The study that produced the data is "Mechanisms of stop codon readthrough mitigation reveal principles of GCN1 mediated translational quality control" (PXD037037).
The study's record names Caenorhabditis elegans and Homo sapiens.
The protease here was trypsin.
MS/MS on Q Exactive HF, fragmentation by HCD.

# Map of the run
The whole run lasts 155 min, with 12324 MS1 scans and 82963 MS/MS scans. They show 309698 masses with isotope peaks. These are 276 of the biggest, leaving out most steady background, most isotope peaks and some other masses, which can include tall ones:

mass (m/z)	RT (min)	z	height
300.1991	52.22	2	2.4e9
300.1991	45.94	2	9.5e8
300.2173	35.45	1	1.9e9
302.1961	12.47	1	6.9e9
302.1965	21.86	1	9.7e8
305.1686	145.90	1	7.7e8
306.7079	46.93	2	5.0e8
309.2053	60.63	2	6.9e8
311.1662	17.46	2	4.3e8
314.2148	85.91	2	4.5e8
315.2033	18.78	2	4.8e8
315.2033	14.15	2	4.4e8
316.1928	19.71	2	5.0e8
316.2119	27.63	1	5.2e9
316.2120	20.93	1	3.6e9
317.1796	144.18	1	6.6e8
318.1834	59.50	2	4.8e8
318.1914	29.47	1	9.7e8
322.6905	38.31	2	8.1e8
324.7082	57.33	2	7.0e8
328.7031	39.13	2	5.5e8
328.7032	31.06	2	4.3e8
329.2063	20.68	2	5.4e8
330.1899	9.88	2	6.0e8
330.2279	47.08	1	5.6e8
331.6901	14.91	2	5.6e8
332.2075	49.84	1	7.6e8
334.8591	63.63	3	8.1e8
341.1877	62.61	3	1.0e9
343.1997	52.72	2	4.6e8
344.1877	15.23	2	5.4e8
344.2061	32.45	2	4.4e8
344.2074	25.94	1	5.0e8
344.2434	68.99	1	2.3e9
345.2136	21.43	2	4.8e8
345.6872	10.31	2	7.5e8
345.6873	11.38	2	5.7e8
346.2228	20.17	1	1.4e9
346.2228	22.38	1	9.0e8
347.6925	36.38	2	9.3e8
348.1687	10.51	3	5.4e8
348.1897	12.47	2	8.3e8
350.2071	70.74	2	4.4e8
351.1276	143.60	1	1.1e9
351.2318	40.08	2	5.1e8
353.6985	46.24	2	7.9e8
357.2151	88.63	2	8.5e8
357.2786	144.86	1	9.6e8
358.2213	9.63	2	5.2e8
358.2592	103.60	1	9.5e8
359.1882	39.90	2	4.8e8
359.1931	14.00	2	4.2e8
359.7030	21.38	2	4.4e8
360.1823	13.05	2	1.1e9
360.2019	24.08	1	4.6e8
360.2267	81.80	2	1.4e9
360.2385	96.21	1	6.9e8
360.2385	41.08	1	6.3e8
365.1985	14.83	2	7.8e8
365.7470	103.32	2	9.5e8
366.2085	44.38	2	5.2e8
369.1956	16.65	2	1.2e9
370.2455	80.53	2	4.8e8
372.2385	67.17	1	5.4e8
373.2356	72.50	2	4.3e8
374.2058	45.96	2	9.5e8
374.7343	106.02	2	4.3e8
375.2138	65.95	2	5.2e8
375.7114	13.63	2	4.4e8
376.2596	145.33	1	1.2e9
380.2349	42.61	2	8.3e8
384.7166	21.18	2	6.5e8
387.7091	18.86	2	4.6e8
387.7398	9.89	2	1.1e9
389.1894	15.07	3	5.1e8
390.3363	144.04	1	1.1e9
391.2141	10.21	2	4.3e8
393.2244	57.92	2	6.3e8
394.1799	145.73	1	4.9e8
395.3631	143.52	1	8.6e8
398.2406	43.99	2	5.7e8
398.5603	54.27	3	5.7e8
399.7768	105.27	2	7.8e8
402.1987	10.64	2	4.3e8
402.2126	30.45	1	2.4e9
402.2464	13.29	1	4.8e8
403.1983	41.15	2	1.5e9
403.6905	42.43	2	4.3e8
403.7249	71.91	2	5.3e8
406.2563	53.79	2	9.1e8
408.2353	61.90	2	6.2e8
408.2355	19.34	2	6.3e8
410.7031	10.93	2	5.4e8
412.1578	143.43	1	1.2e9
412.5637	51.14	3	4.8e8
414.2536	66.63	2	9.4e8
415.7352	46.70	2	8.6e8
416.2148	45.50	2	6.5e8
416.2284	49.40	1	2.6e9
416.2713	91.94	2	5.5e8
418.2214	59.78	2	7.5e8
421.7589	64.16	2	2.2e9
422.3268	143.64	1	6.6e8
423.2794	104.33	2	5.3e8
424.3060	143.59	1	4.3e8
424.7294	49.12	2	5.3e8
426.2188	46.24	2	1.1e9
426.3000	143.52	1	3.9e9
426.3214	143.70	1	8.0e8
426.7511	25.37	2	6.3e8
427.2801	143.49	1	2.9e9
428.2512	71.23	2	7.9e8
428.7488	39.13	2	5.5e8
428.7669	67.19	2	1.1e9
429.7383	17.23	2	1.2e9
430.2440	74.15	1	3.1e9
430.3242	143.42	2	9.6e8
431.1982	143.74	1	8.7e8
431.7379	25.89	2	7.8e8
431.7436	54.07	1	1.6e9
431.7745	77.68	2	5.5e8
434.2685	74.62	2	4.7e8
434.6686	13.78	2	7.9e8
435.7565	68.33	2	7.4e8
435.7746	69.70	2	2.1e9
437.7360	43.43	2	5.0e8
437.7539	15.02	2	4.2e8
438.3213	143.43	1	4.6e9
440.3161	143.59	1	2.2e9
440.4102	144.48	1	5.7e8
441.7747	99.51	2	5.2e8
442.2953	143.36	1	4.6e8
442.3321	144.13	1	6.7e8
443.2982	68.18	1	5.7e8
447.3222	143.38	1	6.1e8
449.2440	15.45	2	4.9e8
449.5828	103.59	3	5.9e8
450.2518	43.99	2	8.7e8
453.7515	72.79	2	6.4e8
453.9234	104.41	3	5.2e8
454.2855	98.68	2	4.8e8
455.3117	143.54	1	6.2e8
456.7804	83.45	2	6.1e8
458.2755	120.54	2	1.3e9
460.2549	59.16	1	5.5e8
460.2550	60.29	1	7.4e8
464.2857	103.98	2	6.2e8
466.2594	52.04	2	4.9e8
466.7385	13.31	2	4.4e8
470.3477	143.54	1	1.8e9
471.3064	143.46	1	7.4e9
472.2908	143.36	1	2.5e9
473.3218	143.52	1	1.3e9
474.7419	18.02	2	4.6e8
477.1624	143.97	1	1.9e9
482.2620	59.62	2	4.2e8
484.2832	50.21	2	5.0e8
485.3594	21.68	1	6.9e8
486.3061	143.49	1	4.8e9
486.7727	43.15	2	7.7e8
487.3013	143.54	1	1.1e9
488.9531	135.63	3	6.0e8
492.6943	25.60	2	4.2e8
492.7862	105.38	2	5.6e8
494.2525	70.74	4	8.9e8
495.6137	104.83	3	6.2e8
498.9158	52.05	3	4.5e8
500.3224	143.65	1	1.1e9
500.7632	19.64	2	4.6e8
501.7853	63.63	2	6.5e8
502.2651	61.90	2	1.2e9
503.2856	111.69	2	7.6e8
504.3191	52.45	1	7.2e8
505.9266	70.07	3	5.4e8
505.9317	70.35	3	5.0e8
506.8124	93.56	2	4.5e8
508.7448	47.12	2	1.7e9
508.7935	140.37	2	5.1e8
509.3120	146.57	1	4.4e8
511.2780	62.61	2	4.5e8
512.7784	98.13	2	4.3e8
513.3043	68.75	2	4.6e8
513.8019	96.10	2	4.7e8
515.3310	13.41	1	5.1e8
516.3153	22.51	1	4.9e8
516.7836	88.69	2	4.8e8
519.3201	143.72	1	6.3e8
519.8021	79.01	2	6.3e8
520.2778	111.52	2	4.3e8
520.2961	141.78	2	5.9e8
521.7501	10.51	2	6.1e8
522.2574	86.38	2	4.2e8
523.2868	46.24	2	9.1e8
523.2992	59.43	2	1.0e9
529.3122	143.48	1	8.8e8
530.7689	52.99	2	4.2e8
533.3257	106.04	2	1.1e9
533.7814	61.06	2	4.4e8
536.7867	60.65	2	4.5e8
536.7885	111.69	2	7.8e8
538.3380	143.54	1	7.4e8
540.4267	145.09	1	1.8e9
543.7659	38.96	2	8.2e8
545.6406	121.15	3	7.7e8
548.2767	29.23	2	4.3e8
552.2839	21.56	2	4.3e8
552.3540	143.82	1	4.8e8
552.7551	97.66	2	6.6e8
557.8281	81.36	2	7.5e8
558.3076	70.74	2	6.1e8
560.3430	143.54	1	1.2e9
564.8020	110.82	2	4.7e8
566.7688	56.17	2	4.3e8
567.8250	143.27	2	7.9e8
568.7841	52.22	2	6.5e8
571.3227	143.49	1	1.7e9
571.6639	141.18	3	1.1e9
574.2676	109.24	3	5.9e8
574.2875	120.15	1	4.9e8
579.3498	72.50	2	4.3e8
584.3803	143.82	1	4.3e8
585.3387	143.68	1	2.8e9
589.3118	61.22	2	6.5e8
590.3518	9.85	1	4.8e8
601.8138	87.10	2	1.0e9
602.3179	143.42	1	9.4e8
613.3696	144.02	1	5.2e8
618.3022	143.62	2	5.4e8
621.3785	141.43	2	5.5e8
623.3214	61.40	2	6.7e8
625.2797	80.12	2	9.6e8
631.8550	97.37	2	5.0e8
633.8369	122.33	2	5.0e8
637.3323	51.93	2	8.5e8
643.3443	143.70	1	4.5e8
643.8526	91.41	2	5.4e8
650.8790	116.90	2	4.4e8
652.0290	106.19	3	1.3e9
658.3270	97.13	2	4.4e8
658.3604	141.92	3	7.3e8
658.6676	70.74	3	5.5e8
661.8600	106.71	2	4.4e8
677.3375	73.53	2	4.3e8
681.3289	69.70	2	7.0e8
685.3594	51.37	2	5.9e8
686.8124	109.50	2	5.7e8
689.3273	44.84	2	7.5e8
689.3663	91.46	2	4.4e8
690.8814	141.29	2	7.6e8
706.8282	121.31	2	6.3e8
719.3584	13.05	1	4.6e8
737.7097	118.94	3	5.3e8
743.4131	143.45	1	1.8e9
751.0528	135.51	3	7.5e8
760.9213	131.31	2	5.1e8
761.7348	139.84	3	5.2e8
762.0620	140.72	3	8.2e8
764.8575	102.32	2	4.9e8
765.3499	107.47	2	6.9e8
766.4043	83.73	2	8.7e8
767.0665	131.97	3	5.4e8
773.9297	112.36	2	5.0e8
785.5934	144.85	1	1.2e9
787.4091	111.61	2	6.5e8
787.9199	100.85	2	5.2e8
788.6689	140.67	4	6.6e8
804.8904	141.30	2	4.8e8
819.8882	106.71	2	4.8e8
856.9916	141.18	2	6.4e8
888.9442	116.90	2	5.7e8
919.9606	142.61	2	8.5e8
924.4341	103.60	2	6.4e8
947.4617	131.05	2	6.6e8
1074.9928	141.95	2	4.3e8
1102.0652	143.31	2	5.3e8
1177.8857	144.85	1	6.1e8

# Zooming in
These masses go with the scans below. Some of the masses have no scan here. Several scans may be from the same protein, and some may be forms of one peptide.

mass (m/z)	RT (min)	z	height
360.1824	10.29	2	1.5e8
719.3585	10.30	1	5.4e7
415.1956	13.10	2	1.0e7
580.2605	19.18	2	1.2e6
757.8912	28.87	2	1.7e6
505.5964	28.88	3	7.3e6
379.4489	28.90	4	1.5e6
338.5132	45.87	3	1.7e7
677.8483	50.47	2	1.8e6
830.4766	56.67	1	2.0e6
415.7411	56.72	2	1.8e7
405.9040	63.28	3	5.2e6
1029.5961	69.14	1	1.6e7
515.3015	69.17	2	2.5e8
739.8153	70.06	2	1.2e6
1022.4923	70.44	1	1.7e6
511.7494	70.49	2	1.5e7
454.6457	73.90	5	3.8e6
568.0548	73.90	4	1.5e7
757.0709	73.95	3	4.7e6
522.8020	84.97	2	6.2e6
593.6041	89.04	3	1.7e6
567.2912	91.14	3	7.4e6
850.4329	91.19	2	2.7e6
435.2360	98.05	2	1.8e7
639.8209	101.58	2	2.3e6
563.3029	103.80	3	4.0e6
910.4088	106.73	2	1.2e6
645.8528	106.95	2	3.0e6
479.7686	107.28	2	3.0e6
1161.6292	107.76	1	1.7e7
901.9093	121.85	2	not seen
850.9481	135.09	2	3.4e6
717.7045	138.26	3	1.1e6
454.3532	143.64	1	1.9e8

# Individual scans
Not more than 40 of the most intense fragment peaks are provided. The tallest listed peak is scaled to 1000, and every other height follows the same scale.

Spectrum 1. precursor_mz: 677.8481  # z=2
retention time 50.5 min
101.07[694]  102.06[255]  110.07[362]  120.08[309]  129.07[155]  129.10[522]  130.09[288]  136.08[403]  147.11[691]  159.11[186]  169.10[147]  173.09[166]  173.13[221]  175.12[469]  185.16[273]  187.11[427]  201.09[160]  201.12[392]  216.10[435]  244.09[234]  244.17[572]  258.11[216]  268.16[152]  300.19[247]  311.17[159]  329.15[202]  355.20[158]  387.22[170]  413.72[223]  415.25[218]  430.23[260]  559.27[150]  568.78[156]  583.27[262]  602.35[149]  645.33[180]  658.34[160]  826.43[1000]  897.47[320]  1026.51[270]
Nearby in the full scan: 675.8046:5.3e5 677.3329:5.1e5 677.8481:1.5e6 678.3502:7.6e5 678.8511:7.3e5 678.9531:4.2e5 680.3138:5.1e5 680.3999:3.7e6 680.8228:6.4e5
Fragment assignments: 147.11: y1 | 244.17: y2 | 430.23: y4 | 559.27: y5 | 658.34: y6 | 826.43: y8 | 413.72: y8 2+ | 897.47: y9 | 1026.51: y10 | 201.12: b2 | 129.10: y1-H2O | 130.09: y1-NH3 | 355.20: y3-H2O | 568.78: y11-H2O 2+ | 311.17: b3-H2O | 173.13: a2 | 169.10: AP internal | 173.09: EA-CO internal | 201.09: EA internal | 216.10: SQ internal | 258.11: QE internal | 268.16: PAV internal | 329.15: QEA internal | 583.27: PAVEGE internal | 101.07: imm. Q | 102.06: imm. E
Suggested sequence: LSQEAPAVEGEPK - almost certain
From: protein kinase C (pkn-1, A0A4V0ILM7)

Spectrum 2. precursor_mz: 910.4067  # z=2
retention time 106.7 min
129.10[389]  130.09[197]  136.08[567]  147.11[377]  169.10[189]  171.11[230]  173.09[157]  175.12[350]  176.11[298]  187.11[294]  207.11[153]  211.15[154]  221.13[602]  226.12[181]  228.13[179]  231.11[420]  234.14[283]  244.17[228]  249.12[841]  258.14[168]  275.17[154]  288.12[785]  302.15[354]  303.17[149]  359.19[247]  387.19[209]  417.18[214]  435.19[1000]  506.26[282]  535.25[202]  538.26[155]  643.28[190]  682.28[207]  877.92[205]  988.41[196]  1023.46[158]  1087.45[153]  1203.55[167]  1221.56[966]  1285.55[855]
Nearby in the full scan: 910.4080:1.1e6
Fragment assignments: 147.11: y1 | 234.14: y2 | 535.25: y4 | 682.28: y5 | 1087.45: y9 | 1285.55: y11 | 643.28: y11 2+ | 249.12: b2 | 435.19: b4 | 129.10: y1-H2O | 130.09: y1-NH3 | 1023.46: y9-CH4SO | 1221.56: y11-CH4SO | 231.11: b2-H2O | 302.15: b3-H2O | 417.18: b4-H2O | 221.13: a2 | 173.09: TA internal | 288.12: TAD internal | 387.19: TADV internal | 136.08: imm. Y
Suggested sequence: FTADVPTGANYM(+15.99)WDSK isolated at M+1 - almost certain
From: Ubiquitin carboxyl-terminal hydrolase 7 (math-33, Q7JKC3)

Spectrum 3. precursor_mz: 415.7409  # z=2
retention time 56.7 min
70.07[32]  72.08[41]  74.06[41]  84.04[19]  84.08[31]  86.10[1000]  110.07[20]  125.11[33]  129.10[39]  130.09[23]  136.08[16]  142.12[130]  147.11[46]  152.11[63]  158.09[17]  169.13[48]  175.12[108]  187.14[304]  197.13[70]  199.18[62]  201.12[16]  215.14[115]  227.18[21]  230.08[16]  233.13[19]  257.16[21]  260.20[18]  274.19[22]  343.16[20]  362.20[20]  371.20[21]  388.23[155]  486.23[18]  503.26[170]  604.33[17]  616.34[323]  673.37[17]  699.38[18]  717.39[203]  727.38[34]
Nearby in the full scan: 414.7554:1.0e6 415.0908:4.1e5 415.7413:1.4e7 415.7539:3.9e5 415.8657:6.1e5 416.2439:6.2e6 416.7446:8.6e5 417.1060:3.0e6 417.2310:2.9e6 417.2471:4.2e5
Fragment assignments: 175.12: y1 | 274.19: y2 | 388.23: y3 | 503.26: y4 | 616.34: y5 | 717.39: y6 | 215.14: b2 | 158.09: y1-NH3 | 257.16: y2-NH3 | 371.20: y3-NH3 | 486.23: y4-NH3 | 699.38: y6-H2O | 197.13: b2-H2O | 187.14: a2 | 230.08: DN internal | 343.16: LDN internal | 72.08: imm. V | 74.06: imm. T | 86.10: imm. L/I
Suggested sequence: LTLDNVR - almost certain
From: Acidic leucine-rich nuclear phosphoprotein 32-related protein 2 (T19H12.2, O01615)

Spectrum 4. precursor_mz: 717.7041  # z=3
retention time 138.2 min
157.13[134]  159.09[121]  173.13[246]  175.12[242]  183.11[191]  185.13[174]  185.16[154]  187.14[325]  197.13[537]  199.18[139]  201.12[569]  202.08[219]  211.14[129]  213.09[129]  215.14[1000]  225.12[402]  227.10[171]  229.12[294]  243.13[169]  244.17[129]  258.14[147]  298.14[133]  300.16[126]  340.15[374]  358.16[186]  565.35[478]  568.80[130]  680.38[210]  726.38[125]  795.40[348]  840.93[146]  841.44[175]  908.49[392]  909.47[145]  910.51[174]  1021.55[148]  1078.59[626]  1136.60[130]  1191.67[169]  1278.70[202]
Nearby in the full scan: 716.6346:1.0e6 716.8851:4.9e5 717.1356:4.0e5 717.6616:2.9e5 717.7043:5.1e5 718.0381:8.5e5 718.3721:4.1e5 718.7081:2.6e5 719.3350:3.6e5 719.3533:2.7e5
Fragment assignments: 565.35: y4 | 680.38: y5 | 795.40: y6 | 908.49: y7 | 1021.55: y8 | 1078.59: y9 | 1191.67: y10 | 1278.70: y11 | 840.93: y15 2+ | 243.13: b2 | 358.16: b3 | 225.12: b2-H2O | 340.15: b3-H2O | 215.14: a2 | 173.13: LS-CO internal | 183.11: LS-H2O internal | 201.12: LS internal | 202.08: SN internal | 229.12: LD internal | 258.14: SLG internal
Suggested sequence: ELDLSNNSSLGLLDDYRVK - almost certain
From: Acidic leucine-rich nuclear phosphoprotein 32-related protein 2 (T19H12.2, O01615)

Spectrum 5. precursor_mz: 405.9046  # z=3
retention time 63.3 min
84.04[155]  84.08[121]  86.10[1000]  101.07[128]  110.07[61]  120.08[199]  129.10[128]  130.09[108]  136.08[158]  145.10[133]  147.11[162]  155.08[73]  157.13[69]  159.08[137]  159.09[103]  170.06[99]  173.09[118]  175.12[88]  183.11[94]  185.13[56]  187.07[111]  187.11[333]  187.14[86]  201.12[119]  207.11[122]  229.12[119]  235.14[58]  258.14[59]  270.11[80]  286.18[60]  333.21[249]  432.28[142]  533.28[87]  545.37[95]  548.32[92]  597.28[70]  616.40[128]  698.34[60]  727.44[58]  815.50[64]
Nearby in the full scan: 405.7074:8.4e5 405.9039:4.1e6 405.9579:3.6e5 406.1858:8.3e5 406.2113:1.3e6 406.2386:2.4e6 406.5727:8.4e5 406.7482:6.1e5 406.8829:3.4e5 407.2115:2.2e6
Fragment assignments: 147.11: y1 | 333.21: y2 | 432.28: y3 | 545.37: y4 | 616.40: y5 | 815.50: y7 | 229.12: b2 | 129.10: y1-H2O | 130.09: y1-NH3 | 727.44: y6-NH3 | 201.12: a2 | 145.10: AT-CO internal | 155.08: AT-H2O internal | 157.13: AL-CO internal | 159.08: DA-CO internal | 173.09: AT internal | 185.13: AL internal | 187.07: DA internal | 286.18: VK(+58.01) internal | 84.04: imm. Q-NH3 | 84.08: imm. K-NH3 | 86.10: imm. L/I | 101.07: imm. Q
Suggested sequence: LDATAQALVK(+58.01)K - more likely than not
From: Fatty-acid and retinol-binding protein 2 (far-2, P34383), if the peptide is right

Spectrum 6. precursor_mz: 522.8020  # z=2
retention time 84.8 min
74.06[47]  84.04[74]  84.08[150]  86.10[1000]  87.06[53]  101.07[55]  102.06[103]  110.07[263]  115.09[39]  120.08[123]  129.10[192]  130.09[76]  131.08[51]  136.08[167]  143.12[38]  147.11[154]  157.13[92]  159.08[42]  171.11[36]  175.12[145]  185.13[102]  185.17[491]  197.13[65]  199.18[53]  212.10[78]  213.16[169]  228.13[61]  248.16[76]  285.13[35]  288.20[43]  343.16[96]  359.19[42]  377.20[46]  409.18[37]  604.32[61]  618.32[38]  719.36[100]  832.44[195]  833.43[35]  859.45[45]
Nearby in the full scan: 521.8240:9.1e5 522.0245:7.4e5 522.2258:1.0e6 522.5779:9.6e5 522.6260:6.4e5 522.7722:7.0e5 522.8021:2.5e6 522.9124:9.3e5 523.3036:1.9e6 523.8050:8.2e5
Fragment assignments: 147.11: y1 | 248.16: y2 | 377.20: y3 | 604.32: y5 | 719.36: y6 | 832.44: y7 | 213.16: b2 | 129.10: y1-H2O | 130.09: y1-NH3 | 359.19: y3-H2O | 185.17: a2 | 228.13: NL internal | 343.16: LDN internal | 74.06: imm. T | 84.04: imm. E-H2O | 84.08: imm. K-NH3 | 86.10: imm. L/I | 87.06: imm. N | 102.06: imm. E
Suggested sequence: VLLDNLETK - almost certain
From: Ubiquitin carboxyl-terminal hydrolase 7 (math-33, Q7JKC3)

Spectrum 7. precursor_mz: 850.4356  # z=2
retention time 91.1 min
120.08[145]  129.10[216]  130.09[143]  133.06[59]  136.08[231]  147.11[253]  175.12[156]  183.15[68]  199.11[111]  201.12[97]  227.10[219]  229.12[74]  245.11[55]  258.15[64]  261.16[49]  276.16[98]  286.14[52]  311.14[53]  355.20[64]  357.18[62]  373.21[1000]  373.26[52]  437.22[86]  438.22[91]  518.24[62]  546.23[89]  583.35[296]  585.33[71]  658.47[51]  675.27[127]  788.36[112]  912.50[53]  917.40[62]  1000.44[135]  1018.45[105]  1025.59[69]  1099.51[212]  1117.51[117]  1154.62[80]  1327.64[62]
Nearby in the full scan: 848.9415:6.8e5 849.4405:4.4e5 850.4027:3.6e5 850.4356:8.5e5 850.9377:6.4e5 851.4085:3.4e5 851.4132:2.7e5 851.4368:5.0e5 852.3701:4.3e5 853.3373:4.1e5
Fragment assignments: 147.11: y1 | 276.16: y2 | 373.21: y3 | 583.35: y5 | 912.50: y8 | 1025.59: y9 | 1154.62: y10 | 546.23: b5 | 675.27: b6 | 788.36: b7 | 917.40: b8 | 1018.45: b9 | 1117.51: b10 | 1327.64: b12 | 129.10: y1-H2O | 130.09: y1-NH3 | 258.15: y2-H2O | 355.20: y3-H2O | 1000.44: b9-H2O | 1099.51: b10-H2O | 518.24: a5 | 199.11: PE-CO internal | 201.12: TV internal | 227.10: PE internal | 437.22: GHEL internal | 136.08: imm. Y
Suggested sequence: TSYGHELETVPLPEK - almost certain
From: Peptide transporter family 1 (pept-1, Q21219)

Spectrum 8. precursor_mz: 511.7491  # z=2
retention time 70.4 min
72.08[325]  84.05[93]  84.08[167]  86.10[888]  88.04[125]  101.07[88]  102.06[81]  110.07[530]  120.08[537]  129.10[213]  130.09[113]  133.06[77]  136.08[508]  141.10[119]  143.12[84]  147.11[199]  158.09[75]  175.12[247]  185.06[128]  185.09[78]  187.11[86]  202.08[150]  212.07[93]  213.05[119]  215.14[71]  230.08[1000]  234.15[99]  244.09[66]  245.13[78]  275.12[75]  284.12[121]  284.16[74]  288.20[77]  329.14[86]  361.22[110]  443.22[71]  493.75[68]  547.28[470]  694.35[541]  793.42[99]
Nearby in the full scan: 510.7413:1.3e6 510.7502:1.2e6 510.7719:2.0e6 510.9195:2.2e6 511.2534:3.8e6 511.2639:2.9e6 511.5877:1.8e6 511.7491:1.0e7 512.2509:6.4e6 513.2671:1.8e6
Fragment assignments: 175.12: y1 | 361.22: y3 | 547.28: y5 | 694.35: y6 | 793.42: y7 | 230.08: b2 | 329.14: b3 | 158.09: y1-NH3 | 245.13: y2-NH3 | 212.07: b2-H2O | 213.05: b2-NH3 | 88.04: a1 | 202.08: a2 | 187.11: VS internal | 72.08: imm. V | 84.05: imm. E-H2O | 102.06: imm. E | 120.08: imm. F
Suggested sequence: DNVFGEVSR - almost certain
From: Peptide transporter family 1 (pept-1, Q21219)

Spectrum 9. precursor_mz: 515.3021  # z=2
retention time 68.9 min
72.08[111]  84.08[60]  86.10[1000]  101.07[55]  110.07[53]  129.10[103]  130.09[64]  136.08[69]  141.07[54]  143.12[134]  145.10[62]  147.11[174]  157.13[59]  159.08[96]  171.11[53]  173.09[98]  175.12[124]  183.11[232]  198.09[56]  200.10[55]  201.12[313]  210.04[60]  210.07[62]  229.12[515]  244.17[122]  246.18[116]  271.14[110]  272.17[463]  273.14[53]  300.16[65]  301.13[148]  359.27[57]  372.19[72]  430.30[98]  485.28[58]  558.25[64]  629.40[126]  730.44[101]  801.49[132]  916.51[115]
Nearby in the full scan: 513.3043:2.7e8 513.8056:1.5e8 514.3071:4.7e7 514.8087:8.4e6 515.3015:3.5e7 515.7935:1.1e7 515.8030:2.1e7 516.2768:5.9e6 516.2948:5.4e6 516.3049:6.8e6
Fragment assignments: 147.11: y1 | 246.18: y2 | 359.27: y3 | 430.30: y4 | 629.40: y6 | 730.44: y7 | 801.49: y8 | 916.51: y9 | 229.12: b2 | 300.16: b3 | 129.10: y1-H2O | 130.09: y1-NH3 | 201.12: a2 | 145.10: AT-CO internal | 173.09: AT internal | 200.10: AQ internal | 271.14: AQA internal | 372.19: ATAQ internal | 72.08: imm. V | 84.08: imm. K-NH3 | 86.10: imm. L/I | 101.07: imm. Q
Suggested sequence: LDATAQALVK - almost certain
From: Fatty-acid and retinol-binding protein 2 (far-2, P34383)

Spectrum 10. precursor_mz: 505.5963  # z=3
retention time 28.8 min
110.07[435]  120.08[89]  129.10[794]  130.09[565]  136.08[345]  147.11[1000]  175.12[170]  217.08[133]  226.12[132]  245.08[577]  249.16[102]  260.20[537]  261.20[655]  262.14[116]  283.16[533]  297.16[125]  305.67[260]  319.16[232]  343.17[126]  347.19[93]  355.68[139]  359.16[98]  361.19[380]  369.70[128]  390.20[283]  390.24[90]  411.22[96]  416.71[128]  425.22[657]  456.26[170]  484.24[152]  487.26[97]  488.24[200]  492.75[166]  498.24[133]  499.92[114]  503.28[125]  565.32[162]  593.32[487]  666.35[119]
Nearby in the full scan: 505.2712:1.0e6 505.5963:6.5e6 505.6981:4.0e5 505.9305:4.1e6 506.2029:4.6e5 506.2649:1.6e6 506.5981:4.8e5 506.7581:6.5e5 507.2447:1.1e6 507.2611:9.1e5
Fragment assignments: 147.11: y1 | 262.14: y2 | 319.16: y3 | 390.20: y4 | 503.28: y5 | 666.35: y6 | 343.17: b3 | 456.26: b4 | 593.32: b5 | 297.16: b5 2+ | 361.19: b6 2+ | 425.22: b7 2+ | 129.10: y1-H2O | 130.09: y1-NH3 | 416.71: b7-NH3 2+ | 498.24: b8-NH3 2+ | 565.32: a5 | 499.92: precursor-NH3 3+ | 110.07: imm. H | 136.08: imm. Y
Suggested sequence: GRELHQQYLAGDK - almost certain
From: Fatty-acid and retinol-binding protein 2 (far-2, P34383)

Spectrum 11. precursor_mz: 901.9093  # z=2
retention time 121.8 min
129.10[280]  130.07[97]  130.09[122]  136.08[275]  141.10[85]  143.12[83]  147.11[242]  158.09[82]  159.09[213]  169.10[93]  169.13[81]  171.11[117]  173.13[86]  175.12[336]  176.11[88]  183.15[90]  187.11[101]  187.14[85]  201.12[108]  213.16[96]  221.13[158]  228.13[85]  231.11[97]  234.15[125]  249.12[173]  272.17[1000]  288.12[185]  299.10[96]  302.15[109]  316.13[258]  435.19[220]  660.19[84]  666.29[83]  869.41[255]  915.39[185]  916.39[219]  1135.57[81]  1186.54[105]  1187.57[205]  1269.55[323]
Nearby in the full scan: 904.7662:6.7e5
Fragment assignments: 147.11: y1 | 234.15: y2 | 666.29: y5 | 1269.55: y11 | 249.12: b2 | 435.19: b4 | 129.10: y1-H2O | 130.09: y1-NH3 | 231.11: b2-H2O | 302.15: b3-H2O | 221.13: a2 | 288.12: TAD internal | 136.08: imm. Y | 159.09: imm. W
Suggested sequence: FTADVPTGANYMWDSK - highly likely
From: Ubiquitin carboxyl-terminal hydrolase 7 (math-33, Q7JKC3)

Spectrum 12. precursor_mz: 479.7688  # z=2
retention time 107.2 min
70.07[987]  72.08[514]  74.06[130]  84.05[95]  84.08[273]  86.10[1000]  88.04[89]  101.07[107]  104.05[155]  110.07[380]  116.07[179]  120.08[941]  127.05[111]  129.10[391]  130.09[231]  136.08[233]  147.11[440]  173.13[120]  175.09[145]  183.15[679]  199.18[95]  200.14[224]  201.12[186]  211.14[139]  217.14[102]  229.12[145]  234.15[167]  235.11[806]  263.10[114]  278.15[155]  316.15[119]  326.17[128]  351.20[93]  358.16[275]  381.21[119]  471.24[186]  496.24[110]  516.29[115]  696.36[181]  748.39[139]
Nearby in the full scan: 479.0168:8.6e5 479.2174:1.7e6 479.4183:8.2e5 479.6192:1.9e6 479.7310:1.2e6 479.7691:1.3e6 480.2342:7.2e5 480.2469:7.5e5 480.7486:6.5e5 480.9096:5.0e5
Fragment assignments: 147.11: y1 | 278.15: y2 | 748.39: y6 | 211.14: b2 | 326.17: b3 | 129.10: y1-H2O | 130.09: y1-NH3 | 183.15: a2 | 358.16: DIE internal | 471.24: IDIE internal | 70.07: imm. P | 84.05: imm. E-H2O | 84.08: imm. K-NH3 | 86.10: imm. L/I | 88.04: imm. D | 104.05: imm. M
Suggested sequence: PIDIELMK - about even
From: Septin (unc-59, Q9U334), if the peptide is right

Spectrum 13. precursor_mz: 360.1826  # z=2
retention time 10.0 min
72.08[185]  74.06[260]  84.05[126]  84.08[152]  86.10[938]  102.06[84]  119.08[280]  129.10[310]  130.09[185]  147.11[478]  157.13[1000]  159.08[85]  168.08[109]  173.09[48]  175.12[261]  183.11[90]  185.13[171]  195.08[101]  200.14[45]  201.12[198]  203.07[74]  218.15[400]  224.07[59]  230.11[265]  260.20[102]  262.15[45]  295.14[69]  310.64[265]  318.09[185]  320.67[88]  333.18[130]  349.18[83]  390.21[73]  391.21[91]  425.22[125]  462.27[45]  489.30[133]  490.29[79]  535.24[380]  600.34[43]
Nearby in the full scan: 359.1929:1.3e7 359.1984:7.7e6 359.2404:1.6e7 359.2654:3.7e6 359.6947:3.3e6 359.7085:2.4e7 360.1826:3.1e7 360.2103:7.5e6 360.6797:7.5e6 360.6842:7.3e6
Fragment assignments: 147.11: y1 | 218.15: y2 | 333.18: y3 | 535.24: y5 | 185.13: b2 | 129.10: y1-H2O | 130.09: y1-NH3 | 200.14: y2-H2O | 201.12: y2-NH3 | 157.13: a2 | 203.07: SD internal | 318.09: SDD internal | 84.08: imm. K-NH3 | 86.10: imm. L/I
Suggested sequence: ALSDDAK - highly likely
From: Fatty-acid and retinol-binding protein 2 (far-2, P34383)

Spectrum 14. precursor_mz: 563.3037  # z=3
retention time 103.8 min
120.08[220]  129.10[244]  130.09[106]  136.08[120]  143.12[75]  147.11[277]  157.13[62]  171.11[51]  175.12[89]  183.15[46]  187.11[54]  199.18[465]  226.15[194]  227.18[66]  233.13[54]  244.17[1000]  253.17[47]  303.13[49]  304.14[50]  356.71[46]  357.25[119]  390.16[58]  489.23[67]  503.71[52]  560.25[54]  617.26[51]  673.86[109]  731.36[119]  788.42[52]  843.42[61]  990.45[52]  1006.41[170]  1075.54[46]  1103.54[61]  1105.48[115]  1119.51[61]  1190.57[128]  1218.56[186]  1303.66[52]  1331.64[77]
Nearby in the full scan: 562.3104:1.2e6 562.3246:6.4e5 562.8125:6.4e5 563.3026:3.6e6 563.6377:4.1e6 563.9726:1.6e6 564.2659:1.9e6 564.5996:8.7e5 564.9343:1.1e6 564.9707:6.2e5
Fragment assignments: 147.11: y1 | 244.17: y2 | 357.25: y3 | 673.86: y11 2+ | 731.36: y12 2+ | 227.18: b2 | 843.42: b7 | 1103.54: b9 | 1331.64: b11 | 129.10: y1-H2O | 130.09: y1-NH3 | 226.15: y2-H2O | 199.18: a2 | 1075.54: a9 | 1303.66: a11 | 390.16: PYE internal | 489.23: PYEV internal | 136.08: imm. Y
Suggested sequence: LLDERDTPYEVLPK - almost certain
From: Trimethylguanosine synthase (tgs-1, Q94013)

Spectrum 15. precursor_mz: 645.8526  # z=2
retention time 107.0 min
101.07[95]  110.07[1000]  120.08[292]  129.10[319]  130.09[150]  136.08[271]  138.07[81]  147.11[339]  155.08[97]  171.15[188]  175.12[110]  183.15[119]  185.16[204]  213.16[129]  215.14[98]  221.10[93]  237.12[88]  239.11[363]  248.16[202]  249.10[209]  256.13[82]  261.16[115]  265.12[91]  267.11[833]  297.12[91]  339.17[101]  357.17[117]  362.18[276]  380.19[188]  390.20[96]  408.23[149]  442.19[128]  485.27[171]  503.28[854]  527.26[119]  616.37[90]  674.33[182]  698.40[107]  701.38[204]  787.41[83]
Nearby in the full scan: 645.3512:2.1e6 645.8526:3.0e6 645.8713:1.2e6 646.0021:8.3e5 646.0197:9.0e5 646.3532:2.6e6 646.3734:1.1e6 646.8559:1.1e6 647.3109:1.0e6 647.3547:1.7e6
Fragment assignments: 147.11: y1 | 248.16: y2 | 503.28: y5 | 267.11: b2 | 380.19: b3 | 527.26: b4 | 674.33: b5 | 787.41: b6 | 129.10: y1-H2O | 130.09: y1-NH3 | 485.27: y5-H2O | 249.10: b2-H2O | 362.18: b3-H2O | 239.11: a2 | 155.08: PG internal | 256.13: PGT internal | 261.16: IF internal | 357.17: PGTT internal | 390.20: EIF internal | 408.23: IFF internal | 110.07: imm. H | 120.08: imm. F
Suggested sequence: HEIFFIPGTTK isolated at M+1 - almost certain
From: DRBM domain-containing protein (rde-4, G5EBF5)

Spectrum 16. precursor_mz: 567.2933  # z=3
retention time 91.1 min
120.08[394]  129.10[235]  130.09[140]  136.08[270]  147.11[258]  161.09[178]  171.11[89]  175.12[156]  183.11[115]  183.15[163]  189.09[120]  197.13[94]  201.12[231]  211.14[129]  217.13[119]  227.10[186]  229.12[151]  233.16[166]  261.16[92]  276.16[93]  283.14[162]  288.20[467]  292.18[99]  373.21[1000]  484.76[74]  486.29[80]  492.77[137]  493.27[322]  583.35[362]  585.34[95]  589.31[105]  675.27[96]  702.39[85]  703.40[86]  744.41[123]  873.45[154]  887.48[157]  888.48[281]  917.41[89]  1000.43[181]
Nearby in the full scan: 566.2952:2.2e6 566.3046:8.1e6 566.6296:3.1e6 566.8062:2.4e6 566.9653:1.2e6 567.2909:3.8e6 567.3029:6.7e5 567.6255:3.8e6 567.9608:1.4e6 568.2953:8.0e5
The same neutral mass as scan 7, in a different charge state and at about the same time. Shared peaks include scan 7's b6, y1, y2, y3 and y5.
Fragment assignments: 147.11: y1 | 276.16: y2 | 373.21: y3 | 486.29: y4 | 583.35: y5 | 292.18: y5 2+ | 189.09: b2 | 675.27: b6 | 129.10: y1-H2O | 130.09: y1-NH3 | 1000.43: b9-H2O | 161.09: a2 | 136.08: imm. Y
Suggested sequence: TSYGHELETVPLPEK - almost certain
From: Peptide transporter family 1 (pept-1, Q21219)

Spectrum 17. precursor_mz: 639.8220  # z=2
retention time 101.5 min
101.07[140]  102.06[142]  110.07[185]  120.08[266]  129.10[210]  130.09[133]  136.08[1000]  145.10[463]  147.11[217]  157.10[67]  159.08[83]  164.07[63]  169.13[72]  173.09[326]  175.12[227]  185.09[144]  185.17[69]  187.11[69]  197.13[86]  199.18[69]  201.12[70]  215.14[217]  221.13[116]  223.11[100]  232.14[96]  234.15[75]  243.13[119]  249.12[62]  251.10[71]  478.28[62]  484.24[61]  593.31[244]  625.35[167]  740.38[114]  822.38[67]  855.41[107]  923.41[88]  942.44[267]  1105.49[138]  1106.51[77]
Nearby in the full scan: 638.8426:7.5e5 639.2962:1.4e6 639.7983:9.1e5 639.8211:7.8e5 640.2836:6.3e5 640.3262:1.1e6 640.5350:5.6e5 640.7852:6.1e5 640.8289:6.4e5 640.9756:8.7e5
Fragment assignments: none
Suggested sequence: none found

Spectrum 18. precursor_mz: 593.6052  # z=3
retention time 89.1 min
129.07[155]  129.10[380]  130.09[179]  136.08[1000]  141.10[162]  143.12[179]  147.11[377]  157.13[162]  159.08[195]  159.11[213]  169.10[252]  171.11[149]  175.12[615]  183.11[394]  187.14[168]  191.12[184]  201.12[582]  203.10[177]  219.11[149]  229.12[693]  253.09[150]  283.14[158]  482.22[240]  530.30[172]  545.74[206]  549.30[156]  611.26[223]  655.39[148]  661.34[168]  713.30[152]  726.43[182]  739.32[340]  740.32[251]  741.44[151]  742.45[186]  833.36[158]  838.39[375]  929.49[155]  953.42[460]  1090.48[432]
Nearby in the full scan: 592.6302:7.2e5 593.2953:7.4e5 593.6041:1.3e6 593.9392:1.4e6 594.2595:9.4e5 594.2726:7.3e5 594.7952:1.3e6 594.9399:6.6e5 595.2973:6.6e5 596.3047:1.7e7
Fragment assignments: 175.12: y1 | 482.22: y3 | 611.26: y4 | 739.32: y5 | 838.39: y6 | 953.42: y7 | 1090.48: y8 | 545.74: y8 2+ | 740.32: y11 2+ | 833.36: y13 2+ | 229.12: b2 | 201.12: a2 | 191.12: AF-CO internal | 219.11: AF internal | 253.09: HD internal
Suggested sequence: LDAFNQHDVQEFC(+57.02)R - almost certain
From: Ubiquitin carboxyl-terminal hydrolase 7 (math-33, Q7JKC3)

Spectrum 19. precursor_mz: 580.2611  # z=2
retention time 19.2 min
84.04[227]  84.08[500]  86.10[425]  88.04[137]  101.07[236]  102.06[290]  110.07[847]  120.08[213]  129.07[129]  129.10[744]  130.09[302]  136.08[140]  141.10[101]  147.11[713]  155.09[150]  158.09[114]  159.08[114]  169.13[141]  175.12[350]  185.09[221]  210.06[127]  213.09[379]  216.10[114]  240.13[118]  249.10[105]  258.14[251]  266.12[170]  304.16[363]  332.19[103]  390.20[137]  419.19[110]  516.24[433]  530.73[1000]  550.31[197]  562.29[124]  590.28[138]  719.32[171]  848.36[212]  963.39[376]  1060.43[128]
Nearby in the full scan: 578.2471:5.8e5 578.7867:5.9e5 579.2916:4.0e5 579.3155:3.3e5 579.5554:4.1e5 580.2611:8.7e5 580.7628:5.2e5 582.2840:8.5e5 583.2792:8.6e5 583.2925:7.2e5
Fragment assignments: 147.11: y1 | 390.20: y3 | 590.28: y5 | 719.32: y6 | 848.36: y7 | 963.39: y8 | 530.73: y9 2+ | 129.10: y1-H2O | 130.09: y1-NH3 | 258.14: y2-H2O | 169.13: a2 | 84.04: imm. E-H2O | 84.08: imm. K-NH3 | 88.04: imm. D | 102.06: imm. E
Suggested sequence: VPDEEAENEK - almost certain
From: Nose resistant-to-fluoxetine protein N-terminal domain-containing protein (oac-32, A0A0K3AXT9)

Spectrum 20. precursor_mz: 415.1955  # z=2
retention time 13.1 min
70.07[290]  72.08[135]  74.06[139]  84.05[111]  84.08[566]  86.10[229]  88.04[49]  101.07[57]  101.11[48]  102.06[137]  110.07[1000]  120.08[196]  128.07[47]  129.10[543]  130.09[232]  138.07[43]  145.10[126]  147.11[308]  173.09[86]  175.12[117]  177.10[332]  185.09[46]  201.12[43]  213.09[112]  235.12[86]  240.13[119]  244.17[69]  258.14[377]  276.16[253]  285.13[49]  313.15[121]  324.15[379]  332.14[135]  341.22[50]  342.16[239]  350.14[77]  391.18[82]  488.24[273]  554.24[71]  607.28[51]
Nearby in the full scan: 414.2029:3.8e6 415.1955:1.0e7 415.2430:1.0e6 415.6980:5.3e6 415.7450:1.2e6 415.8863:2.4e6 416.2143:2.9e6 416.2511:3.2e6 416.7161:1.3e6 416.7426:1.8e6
Fragment assignments: 147.11: y1 | 276.16: y2 | 391.18: y3 | 488.24: y4 | 313.15: y5 2+ | 554.24: b5 | 129.10: y1-H2O | 130.09: y1-NH3 | 258.14: y2-H2O | 607.28: y5-H2O | 324.15: b3-H2O | 177.10: a2 | 185.09: PD-CO internal | 213.09: PD internal | 235.12: HP internal | 285.13: FH internal | 350.14: HPD internal | 70.07: imm. P | 84.05: imm. E-H2O | 84.08: imm. K-NH3 | 88.04: imm. D | 101.11: imm. K | 102.06: imm. E | 110.07: imm. H | 120.08: imm. F
Suggested sequence: GFHPDEK - almost certain
From: Peptide transporter family 1 (pept-1, Q21219)

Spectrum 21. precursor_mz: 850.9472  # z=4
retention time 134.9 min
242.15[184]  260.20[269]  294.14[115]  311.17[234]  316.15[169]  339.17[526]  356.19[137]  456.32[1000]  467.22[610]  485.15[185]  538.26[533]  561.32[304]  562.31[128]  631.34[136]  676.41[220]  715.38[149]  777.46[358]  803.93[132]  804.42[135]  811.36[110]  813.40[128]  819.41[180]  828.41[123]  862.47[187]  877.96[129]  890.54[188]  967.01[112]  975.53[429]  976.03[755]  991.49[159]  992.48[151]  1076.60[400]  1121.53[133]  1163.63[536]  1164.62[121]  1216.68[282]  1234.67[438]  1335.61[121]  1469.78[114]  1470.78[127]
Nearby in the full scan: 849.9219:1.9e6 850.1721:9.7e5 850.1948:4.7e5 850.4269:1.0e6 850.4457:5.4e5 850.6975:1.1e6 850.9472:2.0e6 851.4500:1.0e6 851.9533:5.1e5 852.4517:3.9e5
Fragment assignments: 260.20: y2 | 1469.78: y13 | 803.93: y14 2+ | 975.53: y17 2+ | 561.32: b5 | 715.38: b7 | 862.47: b8 | 991.49: b9 | 967.01: y17-NH3 2+ | 976.03: y17 2+ 13C | 1470.78: y13 13C
Suggested sequence: RLGYAPGFEESQLPVFHSGAEQEIERPIIK isolated at M+3 - more likely than not; or RLGYAPGFEESQLPVFHSGAEQ(+0.98)EIERPIIK isolated at M+2 - less likely
From: Trimethylguanosine synthase (tgs-1, Q94013)

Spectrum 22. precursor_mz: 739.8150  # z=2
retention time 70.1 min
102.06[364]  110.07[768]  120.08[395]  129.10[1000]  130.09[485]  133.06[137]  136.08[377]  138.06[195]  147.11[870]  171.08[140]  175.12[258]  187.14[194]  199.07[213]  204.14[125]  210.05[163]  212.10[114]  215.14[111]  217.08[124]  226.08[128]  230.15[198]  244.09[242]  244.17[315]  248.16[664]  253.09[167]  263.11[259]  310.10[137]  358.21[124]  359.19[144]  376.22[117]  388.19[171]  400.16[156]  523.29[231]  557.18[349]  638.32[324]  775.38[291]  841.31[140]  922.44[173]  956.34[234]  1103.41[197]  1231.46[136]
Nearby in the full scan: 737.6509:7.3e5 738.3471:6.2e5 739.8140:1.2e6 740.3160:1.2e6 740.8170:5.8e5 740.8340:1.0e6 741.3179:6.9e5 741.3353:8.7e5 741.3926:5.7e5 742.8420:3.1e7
Fragment assignments: 147.11: y1 | 248.16: y2 | 376.22: y3 | 523.29: y4 | 638.32: y5 | 775.38: y6 | 388.19: y6 2+ | 922.44: y7 | 199.07: b2 | 557.18: b5 | 841.31: b7 | 956.34: b8 | 1103.41: b9 | 1231.46: b10 | 129.10: y1-H2O | 130.09: y1-NH3 | 230.15: y2-H2O | 358.21: y3-H2O | 359.19: y3-NH3 | 310.10: b3-H2O | 171.08: a2 | 217.08: SE internal | 226.08: EN-H2O internal | 244.09: EN internal | 253.09: HD internal | 263.11: DF internal | 400.16: DFH internal | 102.06: imm. E | 110.07: imm. H | 120.08: imm. F
Suggested sequence: (-17.03)-QSENDFHDFQTK - almost certain
From: Trimethylguanosine synthase (tgs-1, Q94013)

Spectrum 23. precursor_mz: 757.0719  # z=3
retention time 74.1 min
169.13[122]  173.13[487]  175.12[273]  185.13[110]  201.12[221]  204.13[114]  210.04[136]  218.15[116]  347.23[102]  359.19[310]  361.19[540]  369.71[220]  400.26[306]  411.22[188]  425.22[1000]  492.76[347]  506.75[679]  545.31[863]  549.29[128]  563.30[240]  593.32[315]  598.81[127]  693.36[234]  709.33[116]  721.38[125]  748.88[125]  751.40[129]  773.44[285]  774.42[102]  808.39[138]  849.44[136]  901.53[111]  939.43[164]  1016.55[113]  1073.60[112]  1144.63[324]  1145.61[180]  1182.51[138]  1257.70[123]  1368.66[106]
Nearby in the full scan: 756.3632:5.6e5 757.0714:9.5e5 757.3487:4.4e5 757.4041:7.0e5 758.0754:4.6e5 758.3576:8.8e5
Compared with scan 10, this peptide measures about 754.43 Da heavier. Shared peaks include that scan's b5, b6 2+ and b7 2+. Shifted by that mass: scan 10's y1 to 901.53 (y8 here), y2 to 1016.55 (y9 here), y3 to 1073.60 (y10 here), y4 to 1144.63 (y11 here), y5 to 1257.70 (y12 here).
Fragment assignments: 347.23: y3 | 773.44: y7 | 901.53: y8 | 1016.55: y9 | 1073.60: y10 | 1144.63: y11 | 1257.70: y12 | 593.32: b5 | 721.38: b6 | 361.19: b6 2+ | 849.44: b7 | 425.22: b7 2+ | 506.75: b8 2+ | 563.30: b9 2+ | 598.81: b10 2+ | 1368.66: b12 | 748.88: b13 2+ | 751.40: precursor-NH3 3+ | 173.13: SL-CO internal | 185.13: LA internal | 201.12: SL internal
Suggested sequence: GRELHQQYLAGDKPTLDSLK - almost certain
From: Fatty-acid and retinol-binding protein 2 (far-2, P34383)

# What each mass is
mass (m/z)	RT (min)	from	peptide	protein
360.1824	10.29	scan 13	ALSDDAK	far-2
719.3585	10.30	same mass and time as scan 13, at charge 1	ALSDDAK	far-2
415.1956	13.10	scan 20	GFHPDEK	pept-1
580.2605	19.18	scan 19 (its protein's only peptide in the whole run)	VPDEEAENEK	oac-32 (rests on one peptide)
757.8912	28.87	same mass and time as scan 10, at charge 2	GRELHQQYLAGDK	far-2
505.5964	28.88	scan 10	GRELHQQYLAGDK	far-2
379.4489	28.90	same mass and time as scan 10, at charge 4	GRELHQQYLAGDK	far-2
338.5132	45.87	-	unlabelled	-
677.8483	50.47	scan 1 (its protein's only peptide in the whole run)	LSQEAPAVEGEPK	pkn-1 (rests on one peptide)
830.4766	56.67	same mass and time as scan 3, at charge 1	LTLDNVR	T19H12.2
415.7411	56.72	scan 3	LTLDNVR	T19H12.2
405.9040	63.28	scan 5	LDATAQALVK(+58.01)K (uncertain)	far-2, if the peptide is right
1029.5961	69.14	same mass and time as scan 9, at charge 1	LDATAQALVK	far-2
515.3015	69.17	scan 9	LDATAQALVK	far-2
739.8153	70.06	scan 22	(-17.03)-QSENDFHDFQTK	tgs-1
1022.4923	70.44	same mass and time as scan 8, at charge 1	DNVFGEVSR	pept-1
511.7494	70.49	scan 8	DNVFGEVSR	pept-1
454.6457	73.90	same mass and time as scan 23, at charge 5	GRELHQQYLAGDKPTLDSLK	far-2
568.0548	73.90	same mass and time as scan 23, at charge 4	GRELHQQYLAGDKPTLDSLK	far-2
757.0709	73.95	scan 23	GRELHQQYLAGDKPTLDSLK	far-2
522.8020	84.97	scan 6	VLLDNLETK	math-33
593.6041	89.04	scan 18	LDAFNQHDVQEFC(+57.02)R	math-33
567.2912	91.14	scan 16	TSYGHELETVPLPEK	pept-1
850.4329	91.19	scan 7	TSYGHELETVPLPEK	pept-1
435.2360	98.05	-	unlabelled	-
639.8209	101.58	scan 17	unlabelled	-
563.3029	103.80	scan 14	LLDERDTPYEVLPK	tgs-1
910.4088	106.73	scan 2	FTADVPTGANYM(+15.99)WDSK isolated at M+1	math-33
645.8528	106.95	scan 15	HEIFFIPGTTK isolated at M+1	rde-4
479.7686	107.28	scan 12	PIDIELMK (only a guess)	unc-59, if the peptide is right
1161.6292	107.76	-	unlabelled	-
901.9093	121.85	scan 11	FTADVPTGANYMWDSK	math-33
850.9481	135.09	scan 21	RLGYAPGFEESQLPVFHSGAEQEIERPIIK isolated at M+3 (uncertain)	tgs-1
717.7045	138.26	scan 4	ELDLSNNSSLGLLDDYRVK	T19H12.2
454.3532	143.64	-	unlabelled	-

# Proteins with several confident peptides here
- Scans 2, 6, 11 and 18: 3 peptides of Ubiquitin carboxyl-terminal hydrolase 7 (math-33, Q7JKC3). These scans cover residues 172-187 and 267-289 of its 1135 residues.
- Scans 3 and 4: 2 peptides of Acidic leucine-rich nuclear phosphoprotein 32-related protein 2 (T19H12.2, O01615). These scans cover residues 98-104 and 114-132 of its 225 residues.
- Scans 7, 8, 16 and 20: 3 peptides of Peptide transporter family 1 (pept-1, Q21219). These scans cover residues 17-31, 250-258 and 822-828 of its 835 residues.
- Scans 9, 10, 13 and 23: 4 peptides of Fatty-acid and retinol-binding protein 2 (far-2, P34383). These scans cover residues 102-111, 117-136 and 148-154 of its 182 residues. Scan 5 may belong here too.
- Scans 14, 21 and 22: 3 peptides of Trimethylguanosine synthase (tgs-1, Q94013). These scans cover residues 90-103, 212-223 and 238-267 of its 566 residues.